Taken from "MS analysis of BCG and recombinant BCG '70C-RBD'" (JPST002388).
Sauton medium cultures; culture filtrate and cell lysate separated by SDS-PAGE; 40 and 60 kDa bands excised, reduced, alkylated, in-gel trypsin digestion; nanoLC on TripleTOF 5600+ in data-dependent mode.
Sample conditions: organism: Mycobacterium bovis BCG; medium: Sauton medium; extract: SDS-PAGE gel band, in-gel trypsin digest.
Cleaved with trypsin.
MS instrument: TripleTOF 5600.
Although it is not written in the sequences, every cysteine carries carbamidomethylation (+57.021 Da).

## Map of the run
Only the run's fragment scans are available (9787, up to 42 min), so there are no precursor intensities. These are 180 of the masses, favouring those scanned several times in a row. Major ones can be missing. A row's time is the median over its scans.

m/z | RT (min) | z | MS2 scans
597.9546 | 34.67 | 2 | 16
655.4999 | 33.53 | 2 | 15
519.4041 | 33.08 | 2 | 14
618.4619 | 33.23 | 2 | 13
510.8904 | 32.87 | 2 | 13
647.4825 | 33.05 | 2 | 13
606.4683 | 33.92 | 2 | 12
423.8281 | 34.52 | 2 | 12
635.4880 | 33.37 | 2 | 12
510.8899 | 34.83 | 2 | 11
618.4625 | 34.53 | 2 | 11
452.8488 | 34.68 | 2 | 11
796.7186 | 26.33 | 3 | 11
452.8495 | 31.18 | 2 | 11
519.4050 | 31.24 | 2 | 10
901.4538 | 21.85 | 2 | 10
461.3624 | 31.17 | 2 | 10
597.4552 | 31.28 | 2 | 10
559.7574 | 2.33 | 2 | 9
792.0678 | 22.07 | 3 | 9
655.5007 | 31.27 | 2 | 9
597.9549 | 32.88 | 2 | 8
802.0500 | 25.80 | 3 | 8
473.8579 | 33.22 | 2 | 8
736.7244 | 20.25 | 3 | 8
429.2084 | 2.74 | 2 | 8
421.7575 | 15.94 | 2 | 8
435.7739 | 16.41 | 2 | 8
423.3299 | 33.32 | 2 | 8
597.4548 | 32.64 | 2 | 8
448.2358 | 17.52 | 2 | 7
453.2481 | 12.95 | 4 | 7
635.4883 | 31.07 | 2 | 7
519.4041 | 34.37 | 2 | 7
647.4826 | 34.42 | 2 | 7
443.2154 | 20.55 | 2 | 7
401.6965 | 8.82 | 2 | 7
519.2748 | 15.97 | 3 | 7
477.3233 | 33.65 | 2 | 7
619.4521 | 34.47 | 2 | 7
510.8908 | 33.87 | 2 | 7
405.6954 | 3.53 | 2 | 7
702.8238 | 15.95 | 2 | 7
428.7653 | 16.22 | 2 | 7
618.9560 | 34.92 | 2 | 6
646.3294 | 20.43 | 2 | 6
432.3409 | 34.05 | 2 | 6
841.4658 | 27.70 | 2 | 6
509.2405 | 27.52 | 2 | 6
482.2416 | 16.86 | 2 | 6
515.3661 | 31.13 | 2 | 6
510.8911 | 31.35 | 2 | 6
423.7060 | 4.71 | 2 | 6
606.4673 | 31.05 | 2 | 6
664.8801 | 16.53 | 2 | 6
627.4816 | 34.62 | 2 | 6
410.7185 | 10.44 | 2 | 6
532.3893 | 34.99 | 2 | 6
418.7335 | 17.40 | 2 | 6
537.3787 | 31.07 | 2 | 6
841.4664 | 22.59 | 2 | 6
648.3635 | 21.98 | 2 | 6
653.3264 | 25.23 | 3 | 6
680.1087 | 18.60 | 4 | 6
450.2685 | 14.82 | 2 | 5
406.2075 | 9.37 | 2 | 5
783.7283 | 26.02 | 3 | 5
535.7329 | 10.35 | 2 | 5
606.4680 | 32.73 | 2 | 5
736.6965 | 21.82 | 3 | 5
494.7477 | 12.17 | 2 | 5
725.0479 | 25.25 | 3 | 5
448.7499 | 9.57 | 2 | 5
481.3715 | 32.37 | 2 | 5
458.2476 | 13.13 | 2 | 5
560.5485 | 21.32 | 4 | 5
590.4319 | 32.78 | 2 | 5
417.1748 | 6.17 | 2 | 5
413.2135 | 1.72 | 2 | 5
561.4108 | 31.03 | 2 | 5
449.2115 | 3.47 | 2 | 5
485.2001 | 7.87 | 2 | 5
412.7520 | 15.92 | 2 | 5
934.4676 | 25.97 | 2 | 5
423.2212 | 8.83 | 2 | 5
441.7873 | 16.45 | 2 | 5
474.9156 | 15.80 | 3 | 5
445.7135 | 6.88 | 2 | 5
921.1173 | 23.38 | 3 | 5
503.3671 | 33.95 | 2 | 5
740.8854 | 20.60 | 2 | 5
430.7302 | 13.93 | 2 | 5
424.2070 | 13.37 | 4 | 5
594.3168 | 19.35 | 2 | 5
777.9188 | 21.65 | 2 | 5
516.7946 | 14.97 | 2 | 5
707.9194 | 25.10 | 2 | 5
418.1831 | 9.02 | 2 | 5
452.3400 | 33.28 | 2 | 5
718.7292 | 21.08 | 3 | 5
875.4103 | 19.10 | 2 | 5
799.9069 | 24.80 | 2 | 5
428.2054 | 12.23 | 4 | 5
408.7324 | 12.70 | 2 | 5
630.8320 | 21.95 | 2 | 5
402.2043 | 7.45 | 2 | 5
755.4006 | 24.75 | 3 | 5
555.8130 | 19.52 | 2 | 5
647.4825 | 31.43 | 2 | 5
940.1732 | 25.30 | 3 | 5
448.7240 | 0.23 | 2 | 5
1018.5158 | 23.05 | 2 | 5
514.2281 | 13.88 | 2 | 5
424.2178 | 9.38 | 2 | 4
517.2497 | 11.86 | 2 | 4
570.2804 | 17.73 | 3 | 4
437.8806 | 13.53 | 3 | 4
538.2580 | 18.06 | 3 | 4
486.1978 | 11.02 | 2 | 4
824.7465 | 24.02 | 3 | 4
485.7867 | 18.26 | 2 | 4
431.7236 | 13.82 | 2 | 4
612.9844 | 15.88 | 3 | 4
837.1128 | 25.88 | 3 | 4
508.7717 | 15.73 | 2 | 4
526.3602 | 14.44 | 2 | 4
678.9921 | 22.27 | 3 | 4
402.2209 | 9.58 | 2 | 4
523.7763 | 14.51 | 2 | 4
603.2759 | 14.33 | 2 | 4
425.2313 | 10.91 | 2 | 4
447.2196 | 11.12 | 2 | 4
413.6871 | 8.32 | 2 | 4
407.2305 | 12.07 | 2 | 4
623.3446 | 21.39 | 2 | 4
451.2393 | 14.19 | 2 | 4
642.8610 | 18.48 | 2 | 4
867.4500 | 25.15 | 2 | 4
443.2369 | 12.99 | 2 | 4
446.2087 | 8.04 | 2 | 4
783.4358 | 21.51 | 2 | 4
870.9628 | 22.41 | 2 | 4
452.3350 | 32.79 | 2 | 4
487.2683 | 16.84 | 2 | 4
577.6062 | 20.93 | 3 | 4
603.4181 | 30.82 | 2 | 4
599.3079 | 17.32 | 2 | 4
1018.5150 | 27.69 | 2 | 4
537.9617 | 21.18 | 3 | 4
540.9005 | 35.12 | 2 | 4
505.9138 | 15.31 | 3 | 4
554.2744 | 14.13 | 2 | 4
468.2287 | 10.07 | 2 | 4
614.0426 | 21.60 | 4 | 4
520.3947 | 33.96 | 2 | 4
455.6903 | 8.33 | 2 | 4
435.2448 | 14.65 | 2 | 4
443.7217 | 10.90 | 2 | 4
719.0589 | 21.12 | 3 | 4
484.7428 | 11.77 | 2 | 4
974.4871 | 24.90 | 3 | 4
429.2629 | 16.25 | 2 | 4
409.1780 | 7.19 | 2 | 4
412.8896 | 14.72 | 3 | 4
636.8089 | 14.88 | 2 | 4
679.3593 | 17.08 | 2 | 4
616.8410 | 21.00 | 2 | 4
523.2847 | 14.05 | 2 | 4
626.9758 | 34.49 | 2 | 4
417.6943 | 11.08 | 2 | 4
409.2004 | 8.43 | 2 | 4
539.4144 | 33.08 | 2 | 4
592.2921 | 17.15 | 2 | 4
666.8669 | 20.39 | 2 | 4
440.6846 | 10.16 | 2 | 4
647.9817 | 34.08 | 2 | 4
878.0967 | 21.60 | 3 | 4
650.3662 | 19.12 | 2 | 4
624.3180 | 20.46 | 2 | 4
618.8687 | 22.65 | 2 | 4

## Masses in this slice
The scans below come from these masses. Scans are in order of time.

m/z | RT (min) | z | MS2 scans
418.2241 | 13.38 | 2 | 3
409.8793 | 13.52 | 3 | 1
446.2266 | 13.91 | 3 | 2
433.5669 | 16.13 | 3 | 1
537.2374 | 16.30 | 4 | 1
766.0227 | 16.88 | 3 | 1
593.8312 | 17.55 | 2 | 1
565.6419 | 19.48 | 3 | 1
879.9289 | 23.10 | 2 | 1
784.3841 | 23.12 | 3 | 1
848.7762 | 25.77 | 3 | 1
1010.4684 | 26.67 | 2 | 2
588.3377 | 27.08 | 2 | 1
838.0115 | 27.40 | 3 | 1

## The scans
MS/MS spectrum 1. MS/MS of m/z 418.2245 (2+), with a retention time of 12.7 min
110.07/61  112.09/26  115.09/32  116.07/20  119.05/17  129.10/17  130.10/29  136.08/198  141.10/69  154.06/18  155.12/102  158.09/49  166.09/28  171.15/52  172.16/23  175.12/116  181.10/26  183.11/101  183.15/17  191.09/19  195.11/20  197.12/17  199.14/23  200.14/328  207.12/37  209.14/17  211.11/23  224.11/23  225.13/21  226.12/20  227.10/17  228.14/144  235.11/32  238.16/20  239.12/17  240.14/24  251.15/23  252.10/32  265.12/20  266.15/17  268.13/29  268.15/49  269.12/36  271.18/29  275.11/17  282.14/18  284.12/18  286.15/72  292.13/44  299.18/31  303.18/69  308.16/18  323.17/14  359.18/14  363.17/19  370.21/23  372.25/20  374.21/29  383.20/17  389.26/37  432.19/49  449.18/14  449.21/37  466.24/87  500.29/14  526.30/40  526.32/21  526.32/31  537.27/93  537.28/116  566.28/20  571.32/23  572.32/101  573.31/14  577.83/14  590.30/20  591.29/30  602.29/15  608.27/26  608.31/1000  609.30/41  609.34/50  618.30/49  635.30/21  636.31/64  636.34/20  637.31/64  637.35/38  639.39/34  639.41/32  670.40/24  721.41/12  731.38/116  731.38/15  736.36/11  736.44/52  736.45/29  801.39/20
Proposed peptide: NIAAYQR
Confidence: almost certain, 99%
Other candidates: nothing close
Peak identities:
175.12 y1
303.18 y2
466.24 y3
537.28 y4
608.31 y5
721.41 y6
228.14 b2
299.18 b3
370.21 b4
158.09 y1-NH3
286.15 y2-NH3
449.21 y3-NH3
591.29 y5-NH3
211.11 b2-NH3
282.14 b3-NH3
200.14 a2
271.18 a3
207.12 internal-AY-CO
235.11 internal-AY
292.13 internal-YQ
363.17 internal-AYQ
112.09 imm R-NH3
136.08 imm Y

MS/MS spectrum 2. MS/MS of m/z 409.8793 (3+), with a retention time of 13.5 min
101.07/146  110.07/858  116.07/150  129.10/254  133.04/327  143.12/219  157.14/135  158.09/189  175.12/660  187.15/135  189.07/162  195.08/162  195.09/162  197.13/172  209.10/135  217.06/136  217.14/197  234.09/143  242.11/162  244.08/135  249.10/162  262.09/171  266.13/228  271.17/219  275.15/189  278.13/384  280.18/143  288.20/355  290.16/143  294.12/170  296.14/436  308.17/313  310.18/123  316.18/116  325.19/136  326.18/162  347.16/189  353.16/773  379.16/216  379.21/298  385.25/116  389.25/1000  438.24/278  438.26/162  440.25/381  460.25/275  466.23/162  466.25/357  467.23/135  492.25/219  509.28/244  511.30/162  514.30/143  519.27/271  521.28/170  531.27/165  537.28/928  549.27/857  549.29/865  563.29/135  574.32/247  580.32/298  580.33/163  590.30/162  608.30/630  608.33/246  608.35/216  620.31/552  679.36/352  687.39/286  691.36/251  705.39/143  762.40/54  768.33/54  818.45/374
Proposed peptide: SAHGIAAACTLR
Confidence: almost certain, 99%
Other candidates: nothing close
Peak identities:
175.12 y1
288.20 y2
389.25 y3
549.29 y4
275.15 y4++
620.31 y5
691.36 y6
762.40 y7
438.24 y8++
296.14 b3
353.16 b4
466.25 b5
537.28 b6
608.30 b7
679.36 b8
158.09 y1-NH3
271.17 y2-NH3
531.27 y4-H2O
266.13 y4-H2O++
278.13 b3-H2O
519.27 b6-H2O
590.30 b7-H2O
509.28 a6
580.32 a7
195.09 internal-HG
209.10 internal-AH
234.09 internal-CT-CO
244.08 internal-CT-H2O
262.09 internal-CT
308.17 internal-HGI
379.21 internal-AHGI
110.07 imm H
133.04 imm C(cam)

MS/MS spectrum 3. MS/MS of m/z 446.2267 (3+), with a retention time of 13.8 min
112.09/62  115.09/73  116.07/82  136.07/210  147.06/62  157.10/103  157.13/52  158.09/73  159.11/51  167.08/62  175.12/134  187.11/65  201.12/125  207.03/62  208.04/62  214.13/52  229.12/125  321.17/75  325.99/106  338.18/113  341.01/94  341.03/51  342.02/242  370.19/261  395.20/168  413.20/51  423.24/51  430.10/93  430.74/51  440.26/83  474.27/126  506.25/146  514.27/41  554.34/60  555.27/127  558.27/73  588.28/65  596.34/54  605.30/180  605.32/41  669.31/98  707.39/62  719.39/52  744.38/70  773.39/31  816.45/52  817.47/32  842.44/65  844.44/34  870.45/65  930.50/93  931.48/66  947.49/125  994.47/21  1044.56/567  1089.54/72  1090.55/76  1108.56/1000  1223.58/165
Proposed peptide: IDPSVRPSM[Oxidation]YR
Confidence: almost certain, 99%
Other candidates: nothing close
Peak identities:
175.12 y1
338.18 y2
669.31 y5
506.25 y8++
1108.56 y9
370.19 y9+++
1223.58 y10
229.12 b2
413.20 b4
158.09 y1-NH3
605.30 y5-CH4SO
994.47 y8-NH3
1044.56 y9-CH4SO
1090.55 y9-H2O
395.20 b4-H2O
201.12 a2
440.26 internal-PSVR
136.07 imm Y

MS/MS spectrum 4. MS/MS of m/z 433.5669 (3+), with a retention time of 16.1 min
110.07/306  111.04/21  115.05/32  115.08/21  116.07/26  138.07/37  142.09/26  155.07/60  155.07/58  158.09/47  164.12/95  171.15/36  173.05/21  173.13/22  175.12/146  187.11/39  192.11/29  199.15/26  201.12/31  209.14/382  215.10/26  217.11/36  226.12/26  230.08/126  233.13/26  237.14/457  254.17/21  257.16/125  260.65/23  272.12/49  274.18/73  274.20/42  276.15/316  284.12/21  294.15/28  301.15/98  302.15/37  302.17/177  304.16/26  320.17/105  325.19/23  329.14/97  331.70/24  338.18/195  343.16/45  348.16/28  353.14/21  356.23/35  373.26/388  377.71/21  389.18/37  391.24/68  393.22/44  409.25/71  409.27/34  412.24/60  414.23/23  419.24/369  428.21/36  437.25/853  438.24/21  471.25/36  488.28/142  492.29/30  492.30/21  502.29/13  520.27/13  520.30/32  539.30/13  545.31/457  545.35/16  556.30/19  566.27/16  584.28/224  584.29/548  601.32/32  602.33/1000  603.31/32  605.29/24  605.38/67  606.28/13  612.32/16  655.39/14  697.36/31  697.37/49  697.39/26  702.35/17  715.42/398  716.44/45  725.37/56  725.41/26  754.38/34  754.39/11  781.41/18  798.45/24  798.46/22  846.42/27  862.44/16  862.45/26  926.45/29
Proposed peptide: HVTVM[Oxidation]LGGDVVR
Confidence: almost certain, 99%
Other candidates: nothing close
Peak identities:
175.12 y1
274.18 y2
373.26 y3
488.28 y4
545.31 y5
602.33 y6
715.42 y7
862.44 y8
237.14 b2
338.18 b3
437.25 b4
584.28 b5
697.37 b6
754.39 b7
377.71 b7++
926.45 b9
158.09 y1-NH3
257.16 y2-NH3
356.23 y3-NH3
471.25 y4-NH3
697.39 y7-H2O
798.45 y8-CH4SO
320.17 b3-H2O
419.24 b4-H2O
566.27 b5-H2O
209.14 a2
409.25 a4
412.24 p-CH4SO+++
115.05 internal-GG
171.15 internal-VV-CO
173.05 internal-GD
173.13 internal-VT-CO
187.11 internal-DV-CO
199.15 internal-VV
201.12 internal-VT
215.10 internal-DV
230.08 internal-GGD
272.12 internal-GDV
329.14 internal-GGDV
343.16 internal-LGGD
348.16 internal-TVM[Oxidation]
110.07 imm H

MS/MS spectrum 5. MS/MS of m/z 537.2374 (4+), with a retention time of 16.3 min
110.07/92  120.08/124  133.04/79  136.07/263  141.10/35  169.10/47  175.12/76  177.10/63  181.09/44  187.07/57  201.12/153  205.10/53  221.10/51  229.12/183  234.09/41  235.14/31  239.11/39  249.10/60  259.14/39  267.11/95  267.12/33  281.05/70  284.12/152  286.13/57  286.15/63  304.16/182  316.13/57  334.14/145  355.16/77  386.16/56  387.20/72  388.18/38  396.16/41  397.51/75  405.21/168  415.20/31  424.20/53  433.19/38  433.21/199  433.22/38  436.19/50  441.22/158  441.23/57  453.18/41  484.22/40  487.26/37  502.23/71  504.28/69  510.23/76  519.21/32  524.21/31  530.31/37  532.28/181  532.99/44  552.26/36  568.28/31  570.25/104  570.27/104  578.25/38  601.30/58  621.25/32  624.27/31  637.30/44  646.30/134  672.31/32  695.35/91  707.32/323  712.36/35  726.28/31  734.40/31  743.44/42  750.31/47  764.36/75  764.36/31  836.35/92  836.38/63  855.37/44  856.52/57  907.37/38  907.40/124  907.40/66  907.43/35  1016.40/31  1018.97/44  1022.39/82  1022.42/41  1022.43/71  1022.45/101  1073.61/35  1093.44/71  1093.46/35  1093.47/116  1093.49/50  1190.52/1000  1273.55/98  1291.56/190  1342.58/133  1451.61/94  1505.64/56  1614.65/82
Proposed peptide: VEGFVYCTPADAEHEHER
Confidence: almost certain, 99%
Other candidates: nothing close
Peak identities:
175.12 y1
304.16 y2
441.22 y3
570.27 y4
707.32 y5
836.35 y6
907.40 y7
1022.43 y8
1093.46 y9
1190.52 y10
397.51 y10+++
1291.56 y11
646.30 y11++
1451.61 y12
1614.65 y13
229.12 b2
286.15 b3
433.21 b4
532.28 b5
695.35 b6
855.37 b7
424.20 y3-NH3
552.26 y4-H2O
1273.55 y11-H2O
415.20 b4-H2O
201.12 a2
405.21 a4
504.28 a5
532.99 p-NH3++++
141.10 internal-PA-CO
169.10 internal-PA
177.10 internal-GF-CO
187.07 internal-EG
205.10 internal-GF
239.11 internal-EH-CO
249.10 internal-EH-H2O
267.11 internal-EH
284.12 internal-PAD
316.13 internal-EGF-H2O
334.14 internal-EGF
355.16 internal-PADA
453.18 internal-DAEH
524.21 internal-VYCT
621.25 internal-PADAEH
110.07 imm H
120.08 imm F
133.04 imm C(cam)
136.07 imm Y

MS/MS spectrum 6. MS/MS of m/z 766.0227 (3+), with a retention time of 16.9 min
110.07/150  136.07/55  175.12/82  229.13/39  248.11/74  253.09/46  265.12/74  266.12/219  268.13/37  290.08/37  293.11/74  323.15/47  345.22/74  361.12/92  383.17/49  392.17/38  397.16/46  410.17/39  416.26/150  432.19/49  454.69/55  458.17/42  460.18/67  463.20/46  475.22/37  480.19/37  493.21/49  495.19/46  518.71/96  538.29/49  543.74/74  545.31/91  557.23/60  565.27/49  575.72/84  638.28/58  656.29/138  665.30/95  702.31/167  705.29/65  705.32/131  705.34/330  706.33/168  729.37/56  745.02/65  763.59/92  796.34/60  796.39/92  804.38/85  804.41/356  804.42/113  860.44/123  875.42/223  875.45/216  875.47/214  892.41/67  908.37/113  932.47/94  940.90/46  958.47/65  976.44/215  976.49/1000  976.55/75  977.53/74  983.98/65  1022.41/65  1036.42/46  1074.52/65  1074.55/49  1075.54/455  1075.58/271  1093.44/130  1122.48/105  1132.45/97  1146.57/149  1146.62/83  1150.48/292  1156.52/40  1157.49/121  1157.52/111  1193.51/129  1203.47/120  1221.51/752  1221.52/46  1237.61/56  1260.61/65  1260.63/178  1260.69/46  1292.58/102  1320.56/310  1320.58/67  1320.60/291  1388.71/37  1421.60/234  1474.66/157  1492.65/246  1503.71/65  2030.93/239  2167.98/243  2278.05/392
Proposed peptide: AGHGSM[Oxidation]VHDQNAVTAVCEAVAR
Confidence: almost certain, 99%
Other candidates: nothing close
Peak identities:
175.12 y1
345.22 y3
416.26 y4
545.31 y5
705.34 y6
804.41 y7
875.45 y8
976.49 y9
1075.54 y10
538.29 y10++
1146.62 y11
1260.63 y12
1388.71 y13
1503.71 y14
2030.93 y19
2167.98 y20
266.12 b3
323.15 b4
410.17 b5
557.23 b6
656.29 b7
397.16 b8++
908.37 b9
454.69 b9++
1036.42 b10
518.71 b10++
1150.48 b11
575.72 b11++
1221.51 b12
1320.58 b13
1421.60 b14
1492.65 b15
796.39 b16++
940.90 b18++
976.44 b19++
229.13 y2-NH3
958.47 y9-H2O
565.27 y11-NH3++
248.11 b3-H2O
392.17 b5-H2O
493.21 b6-CH4SO
638.28 b7-H2O
1132.45 b11-H2O
1157.52 b12-CH4SO
1203.47 b12-H2O
702.31 b14-H2O++
1474.66 b15-H2O
1122.48 a11
1193.51 a12
1292.58 a13
253.09 internal-HD
290.08 internal-CE
361.12 internal-CEA
432.19 internal-TAVC
460.18 internal-AVCE
495.19 internal-HDQN
110.07 imm H

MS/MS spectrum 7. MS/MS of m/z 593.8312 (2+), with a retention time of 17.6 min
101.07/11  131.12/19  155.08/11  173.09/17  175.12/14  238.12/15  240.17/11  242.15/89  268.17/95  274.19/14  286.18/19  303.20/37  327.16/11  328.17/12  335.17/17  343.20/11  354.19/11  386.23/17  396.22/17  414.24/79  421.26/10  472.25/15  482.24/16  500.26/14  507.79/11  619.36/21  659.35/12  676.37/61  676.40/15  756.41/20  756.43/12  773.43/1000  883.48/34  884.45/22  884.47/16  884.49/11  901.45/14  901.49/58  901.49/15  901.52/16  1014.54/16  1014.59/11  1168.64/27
Proposed peptide: ATLQPGPTFVR
Confidence: almost certain, 99%
Other candidates: nothing close
Peak identities:
175.12 y1
274.19 y2
421.26 y3
619.36 y5
676.37 y6
773.43 y7
901.49 y8
1014.59 y9
507.79 y9++
173.09 b2
286.18 b3
414.24 b4
659.35 y6-NH3
756.41 y7-NH3
883.48 y8-H2O
884.47 y8-NH3
155.08 b2-H2O
268.17 b3-H2O
396.22 b4-H2O
386.23 a4
242.15 internal-LQ
343.20 internal-TLQ
101.07 imm Q
884.49 y8-H2O isotope

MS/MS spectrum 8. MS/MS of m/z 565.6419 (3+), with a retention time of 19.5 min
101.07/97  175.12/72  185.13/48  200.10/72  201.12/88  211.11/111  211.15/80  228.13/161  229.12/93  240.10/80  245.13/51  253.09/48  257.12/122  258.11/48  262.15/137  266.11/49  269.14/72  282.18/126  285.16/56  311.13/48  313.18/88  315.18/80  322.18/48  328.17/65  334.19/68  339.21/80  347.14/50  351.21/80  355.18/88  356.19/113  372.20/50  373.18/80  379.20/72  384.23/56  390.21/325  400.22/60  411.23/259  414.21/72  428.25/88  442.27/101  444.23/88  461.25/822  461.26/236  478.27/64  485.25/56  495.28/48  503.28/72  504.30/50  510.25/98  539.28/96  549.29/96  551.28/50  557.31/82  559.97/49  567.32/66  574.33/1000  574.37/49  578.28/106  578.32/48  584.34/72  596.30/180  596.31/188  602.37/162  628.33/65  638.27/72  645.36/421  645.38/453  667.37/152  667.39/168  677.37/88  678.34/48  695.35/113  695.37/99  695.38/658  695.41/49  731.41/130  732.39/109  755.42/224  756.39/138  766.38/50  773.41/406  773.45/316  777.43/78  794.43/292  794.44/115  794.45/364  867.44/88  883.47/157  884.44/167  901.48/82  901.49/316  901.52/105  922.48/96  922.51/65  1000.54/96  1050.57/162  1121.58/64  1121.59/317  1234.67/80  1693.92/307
Proposed peptide: PLAEQGVVQQAIAQSR
Confidence: almost certain, 99%
Other candidates: nothing close
Peak identities:
175.12 y1
262.15 y2
390.21 y3
461.25 y4
574.33 y5
645.38 y6
773.41 y7
901.48 y8
1000.54 y9
211.15 b2
282.18 b3
411.23 b4
539.28 b5
596.31 b6
695.37 b7
794.44 b8
922.51 b9
1050.57 b10
1121.59 b11
1234.67 b12
245.13 y2-NH3
372.20 y3-H2O
373.18 y3-NH3
444.23 y4-NH3
557.31 y5-NH3
628.33 y6-NH3
755.42 y7-H2O
756.39 y7-NH3
883.47 y8-H2O
884.44 y8-NH3
578.28 b6-H2O
677.37 b7-H2O
678.34 b7-NH3
777.43 b8-NH3
667.37 a7
559.97 p-NH3+++
185.13 internal-LA
200.10 internal-QA
228.13 internal-VQ
240.10 internal-EQ-H2O
257.12 internal-QQ
258.11 internal-EQ
285.16 internal-QGV
313.18 internal-QAI
356.19 internal-VQQ
384.23 internal-QGVV
400.22 internal-IAQS
101.07 imm Q

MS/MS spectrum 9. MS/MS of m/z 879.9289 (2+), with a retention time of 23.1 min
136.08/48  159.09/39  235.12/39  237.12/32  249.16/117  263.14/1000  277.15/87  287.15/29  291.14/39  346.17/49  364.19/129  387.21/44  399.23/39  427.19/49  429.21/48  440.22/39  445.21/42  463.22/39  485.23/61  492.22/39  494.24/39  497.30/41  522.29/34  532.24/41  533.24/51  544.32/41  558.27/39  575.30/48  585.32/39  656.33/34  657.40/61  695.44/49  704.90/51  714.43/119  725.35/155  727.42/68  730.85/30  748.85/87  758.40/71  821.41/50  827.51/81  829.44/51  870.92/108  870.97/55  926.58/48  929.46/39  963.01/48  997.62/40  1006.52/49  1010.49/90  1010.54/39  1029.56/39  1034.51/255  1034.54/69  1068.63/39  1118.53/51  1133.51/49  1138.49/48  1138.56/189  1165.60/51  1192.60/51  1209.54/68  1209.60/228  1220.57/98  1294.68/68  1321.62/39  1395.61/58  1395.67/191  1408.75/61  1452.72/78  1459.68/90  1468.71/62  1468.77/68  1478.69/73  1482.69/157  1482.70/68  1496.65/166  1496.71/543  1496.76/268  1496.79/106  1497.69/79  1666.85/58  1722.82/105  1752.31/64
Proposed peptide: LYSWAQERPYTTPF
Confidence: almost certain, 99%
Other candidates: nothing close
Peak identities:
263.14 y2
725.35 y6
1010.49 y8
1138.56 y9
1209.60 y10
1482.70 y12
277.15 b2
364.19 b3
1034.51 b8
1395.67 b11
1496.71 b12
748.85 b12++
1478.69 b12-H2O
249.16 a2
1006.52 a8
1468.71 a12
870.92 p-H2O++
463.22 internal-PYTT
136.08 imm Y
159.09 imm W

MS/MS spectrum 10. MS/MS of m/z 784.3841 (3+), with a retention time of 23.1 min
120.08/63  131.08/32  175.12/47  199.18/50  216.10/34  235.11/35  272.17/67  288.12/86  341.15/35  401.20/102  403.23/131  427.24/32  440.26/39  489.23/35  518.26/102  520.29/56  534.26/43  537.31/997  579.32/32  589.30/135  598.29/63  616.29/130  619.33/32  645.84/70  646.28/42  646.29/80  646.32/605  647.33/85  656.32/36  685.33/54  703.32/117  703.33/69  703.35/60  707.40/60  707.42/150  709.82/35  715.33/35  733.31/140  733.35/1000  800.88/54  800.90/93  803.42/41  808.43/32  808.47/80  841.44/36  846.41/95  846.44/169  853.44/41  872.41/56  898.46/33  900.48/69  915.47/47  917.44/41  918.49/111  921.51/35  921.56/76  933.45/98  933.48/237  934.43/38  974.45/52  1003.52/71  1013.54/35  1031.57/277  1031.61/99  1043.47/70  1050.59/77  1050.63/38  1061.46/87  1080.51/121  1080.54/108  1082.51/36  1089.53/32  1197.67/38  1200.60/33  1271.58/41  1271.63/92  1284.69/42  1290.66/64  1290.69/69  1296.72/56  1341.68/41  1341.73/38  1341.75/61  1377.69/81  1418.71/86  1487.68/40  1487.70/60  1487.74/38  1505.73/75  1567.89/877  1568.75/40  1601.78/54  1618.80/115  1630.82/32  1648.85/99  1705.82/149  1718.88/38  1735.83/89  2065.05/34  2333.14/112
Proposed peptide: SAELSQSPSSSPLFSLSGADIDR
Confidence: almost certain, 99%
Other candidates: nothing close
Peak identities:
175.12 y1
403.23 y3
518.26 y4
589.30 y5
646.32 y6
733.35 y7
846.44 y8
933.48 y9
1080.54 y10
1290.66 y12
645.84 y12++
1377.69 y13
1648.85 y16
1735.83 y17
288.12 b3
401.20 b4
616.29 b6
703.33 b7
974.45 b10
1061.46 b11
1271.63 b13
1418.71 b14
1505.73 b15
1618.80 b16
1705.82 b17
715.33 y7-H2O
915.47 y9-H2O
1630.82 y16-H2O
1718.88 y17-NH3
598.29 b6-H2O
685.33 b7-H2O
1043.47 b11-H2O
1487.70 b15-H2O
1601.78 b16-NH3
131.08 a2
216.10 internal-SQ
235.11 internal-FS
120.08 imm F
647.33 y6 isotope
Further peaks fit a co-eluting peptide: LLGSFELTGIPPAPR (2+), giving y2 272.17, y4 440.26, y5 537.31, y7 707.42, y8 808.47, b9 918.49, y9 921.56, b10 1031.57, y10 1050.59, y11 1197.67, y12 1284.69, b13 1296.72, y13 1341.73

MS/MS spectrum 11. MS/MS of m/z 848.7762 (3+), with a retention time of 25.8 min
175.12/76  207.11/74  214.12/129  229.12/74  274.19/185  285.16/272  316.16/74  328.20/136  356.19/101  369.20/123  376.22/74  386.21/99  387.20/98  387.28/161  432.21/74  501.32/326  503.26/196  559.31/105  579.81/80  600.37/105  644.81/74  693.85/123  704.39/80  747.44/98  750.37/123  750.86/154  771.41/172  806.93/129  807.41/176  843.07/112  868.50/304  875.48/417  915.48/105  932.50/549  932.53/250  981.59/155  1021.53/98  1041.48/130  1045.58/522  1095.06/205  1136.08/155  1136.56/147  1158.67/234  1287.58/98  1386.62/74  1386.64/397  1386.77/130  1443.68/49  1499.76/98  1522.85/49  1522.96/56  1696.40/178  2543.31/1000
Proposed peptide: AAAAAFGDDPATVEVLIGQM[Oxidation]VNLVR
Confidence: almost certain, 99%
Other candidates: nothing close
Peak identities:
175.12 y1
274.19 y2
387.28 y3
501.32 y4
600.37 y5
875.48 y7
932.50 y8
1045.58 y9
1158.67 y10
1386.77 y12
1021.53 y19++
1095.06 y20++
214.12 b3
285.16 b4
356.19 b5
503.26 b6
1287.58 b14
1386.64 b15
1499.76 b16
868.50 y8-CH4SO
915.48 y8-NH3
981.59 y9-CH4SO
1041.48 b12-H2O
328.20 a5
229.12 internal-VE

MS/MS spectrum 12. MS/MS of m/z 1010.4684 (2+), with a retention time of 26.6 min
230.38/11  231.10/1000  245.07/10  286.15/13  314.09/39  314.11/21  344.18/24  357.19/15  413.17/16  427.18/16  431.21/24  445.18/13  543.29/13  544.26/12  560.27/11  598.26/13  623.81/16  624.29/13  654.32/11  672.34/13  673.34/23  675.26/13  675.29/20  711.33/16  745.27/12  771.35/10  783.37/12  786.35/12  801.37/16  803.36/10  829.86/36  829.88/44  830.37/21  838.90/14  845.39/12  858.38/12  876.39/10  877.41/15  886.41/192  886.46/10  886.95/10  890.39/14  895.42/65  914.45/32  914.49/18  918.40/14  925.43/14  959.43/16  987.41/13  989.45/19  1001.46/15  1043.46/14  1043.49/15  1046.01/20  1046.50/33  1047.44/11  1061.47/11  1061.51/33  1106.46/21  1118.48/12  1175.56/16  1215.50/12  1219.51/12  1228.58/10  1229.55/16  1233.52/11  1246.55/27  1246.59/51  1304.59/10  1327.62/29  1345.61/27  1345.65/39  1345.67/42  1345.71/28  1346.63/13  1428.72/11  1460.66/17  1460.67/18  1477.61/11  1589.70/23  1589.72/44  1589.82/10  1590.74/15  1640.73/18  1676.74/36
Proposed peptide: WVASVEELM[Oxidation]NAVDESIPD
Confidence: almost certain, 99%
Other candidates: nothing close
Peak identities:
231.10 y2
344.18 y3
431.21 y4
560.27 y5
675.29 y6
845.39 y8
959.43 y9
1106.46 y10
1219.51 y11
1477.61 y13
286.15 b2
357.19 b3
543.29 b5
672.34 b6
801.37 b7
914.45 b8
1061.51 b9
1175.56 b10
1246.59 b11
1345.65 b12
1460.67 b13
1589.72 b14
1676.74 b15
1460.66 y13-NH3
654.32 b6-H2O
783.37 b7-H2O
1043.49 b9-H2O
1228.58 b11-H2O
1229.55 b11-NH3
1327.62 b12-H2O
886.46 a8
1001.46 p-H2O++
245.07 internal-DE
1346.63 b12 isotope
1590.74 b14 isotope

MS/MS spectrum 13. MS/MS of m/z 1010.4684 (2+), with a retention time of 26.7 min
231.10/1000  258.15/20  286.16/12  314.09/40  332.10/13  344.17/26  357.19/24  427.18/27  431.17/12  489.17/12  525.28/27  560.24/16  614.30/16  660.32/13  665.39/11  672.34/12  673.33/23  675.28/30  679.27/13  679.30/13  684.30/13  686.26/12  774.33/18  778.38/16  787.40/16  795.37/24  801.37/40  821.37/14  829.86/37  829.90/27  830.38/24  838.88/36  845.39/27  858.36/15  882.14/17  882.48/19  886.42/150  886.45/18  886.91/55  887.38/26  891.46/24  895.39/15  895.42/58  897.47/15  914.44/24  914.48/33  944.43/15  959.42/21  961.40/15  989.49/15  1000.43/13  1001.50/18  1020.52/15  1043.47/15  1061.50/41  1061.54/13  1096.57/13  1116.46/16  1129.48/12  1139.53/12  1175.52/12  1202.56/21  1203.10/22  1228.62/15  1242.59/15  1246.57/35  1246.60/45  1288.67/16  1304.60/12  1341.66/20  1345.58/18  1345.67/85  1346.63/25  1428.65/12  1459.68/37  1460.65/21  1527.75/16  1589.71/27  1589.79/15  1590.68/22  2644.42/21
Same precursor as scan 12 and at about the same time. The peaks in common include scan 12's b12, b13, b14, y2, y3, y6, y8 and y9.
Proposed peptide: WVASVEELM[Oxidation]NAVDESIPD
Confidence: almost certain, 99%
Other candidates: nothing close
Peak identities:
231.10 y2
344.17 y3
560.24 y5
675.28 y6
774.33 y7
845.39 y8
959.42 y9
286.16 b2
357.19 b3
672.34 b6
801.37 b7
914.48 b8
1061.50 b9
1175.52 b10
1246.57 b11
1345.67 b12
1460.65 b13
1589.71 b14
1202.56 y11-NH3
1459.68 y13-H2O
525.28 b5-H2O
1043.47 b9-H2O
258.15 a2
886.45 a8
431.17 internal-VDES

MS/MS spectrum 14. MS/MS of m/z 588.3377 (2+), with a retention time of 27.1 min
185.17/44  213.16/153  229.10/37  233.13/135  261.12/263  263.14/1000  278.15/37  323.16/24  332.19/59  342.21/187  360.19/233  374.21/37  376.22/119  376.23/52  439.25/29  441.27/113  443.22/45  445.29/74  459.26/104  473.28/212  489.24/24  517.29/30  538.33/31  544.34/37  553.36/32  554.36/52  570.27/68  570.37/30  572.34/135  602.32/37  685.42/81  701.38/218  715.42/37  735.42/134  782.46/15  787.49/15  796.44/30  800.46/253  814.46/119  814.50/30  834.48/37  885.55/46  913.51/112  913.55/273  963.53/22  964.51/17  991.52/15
Proposed peptide: unknown

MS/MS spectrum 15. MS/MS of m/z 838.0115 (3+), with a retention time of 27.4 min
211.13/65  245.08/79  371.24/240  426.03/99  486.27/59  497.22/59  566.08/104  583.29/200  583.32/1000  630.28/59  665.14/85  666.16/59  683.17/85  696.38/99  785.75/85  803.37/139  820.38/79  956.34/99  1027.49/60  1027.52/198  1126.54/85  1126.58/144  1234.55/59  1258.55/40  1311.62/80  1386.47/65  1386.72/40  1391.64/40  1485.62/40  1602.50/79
Proposed peptide: unassigned

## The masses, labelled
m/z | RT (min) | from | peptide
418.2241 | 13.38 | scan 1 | NIAAYQR
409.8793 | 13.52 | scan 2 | SAHGIAAACTLR
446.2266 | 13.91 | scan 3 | IDPSVRPSM[Oxidation]YR
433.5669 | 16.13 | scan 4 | HVTVM[Oxidation]LGGDVVR
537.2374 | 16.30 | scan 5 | VEGFVYCTPADAEHEHER
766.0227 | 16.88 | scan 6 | AGHGSM[Oxidation]VHDQNAVTAVCEAVAR
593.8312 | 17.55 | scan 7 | ATLQPGPTFVR
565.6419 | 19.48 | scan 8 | PLAEQGVVQQAIAQSR
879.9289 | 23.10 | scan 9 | LYSWAQERPYTTPF
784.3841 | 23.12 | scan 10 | SAELSQSPSSSPLFSLSGADIDR
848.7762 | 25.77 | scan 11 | AAAAAFGDDPATVEVLIGQM[Oxidation]VNLVR
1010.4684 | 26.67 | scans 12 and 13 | WVASVEELM[Oxidation]NAVDESIPD
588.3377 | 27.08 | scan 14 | unknown
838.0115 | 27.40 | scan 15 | unknown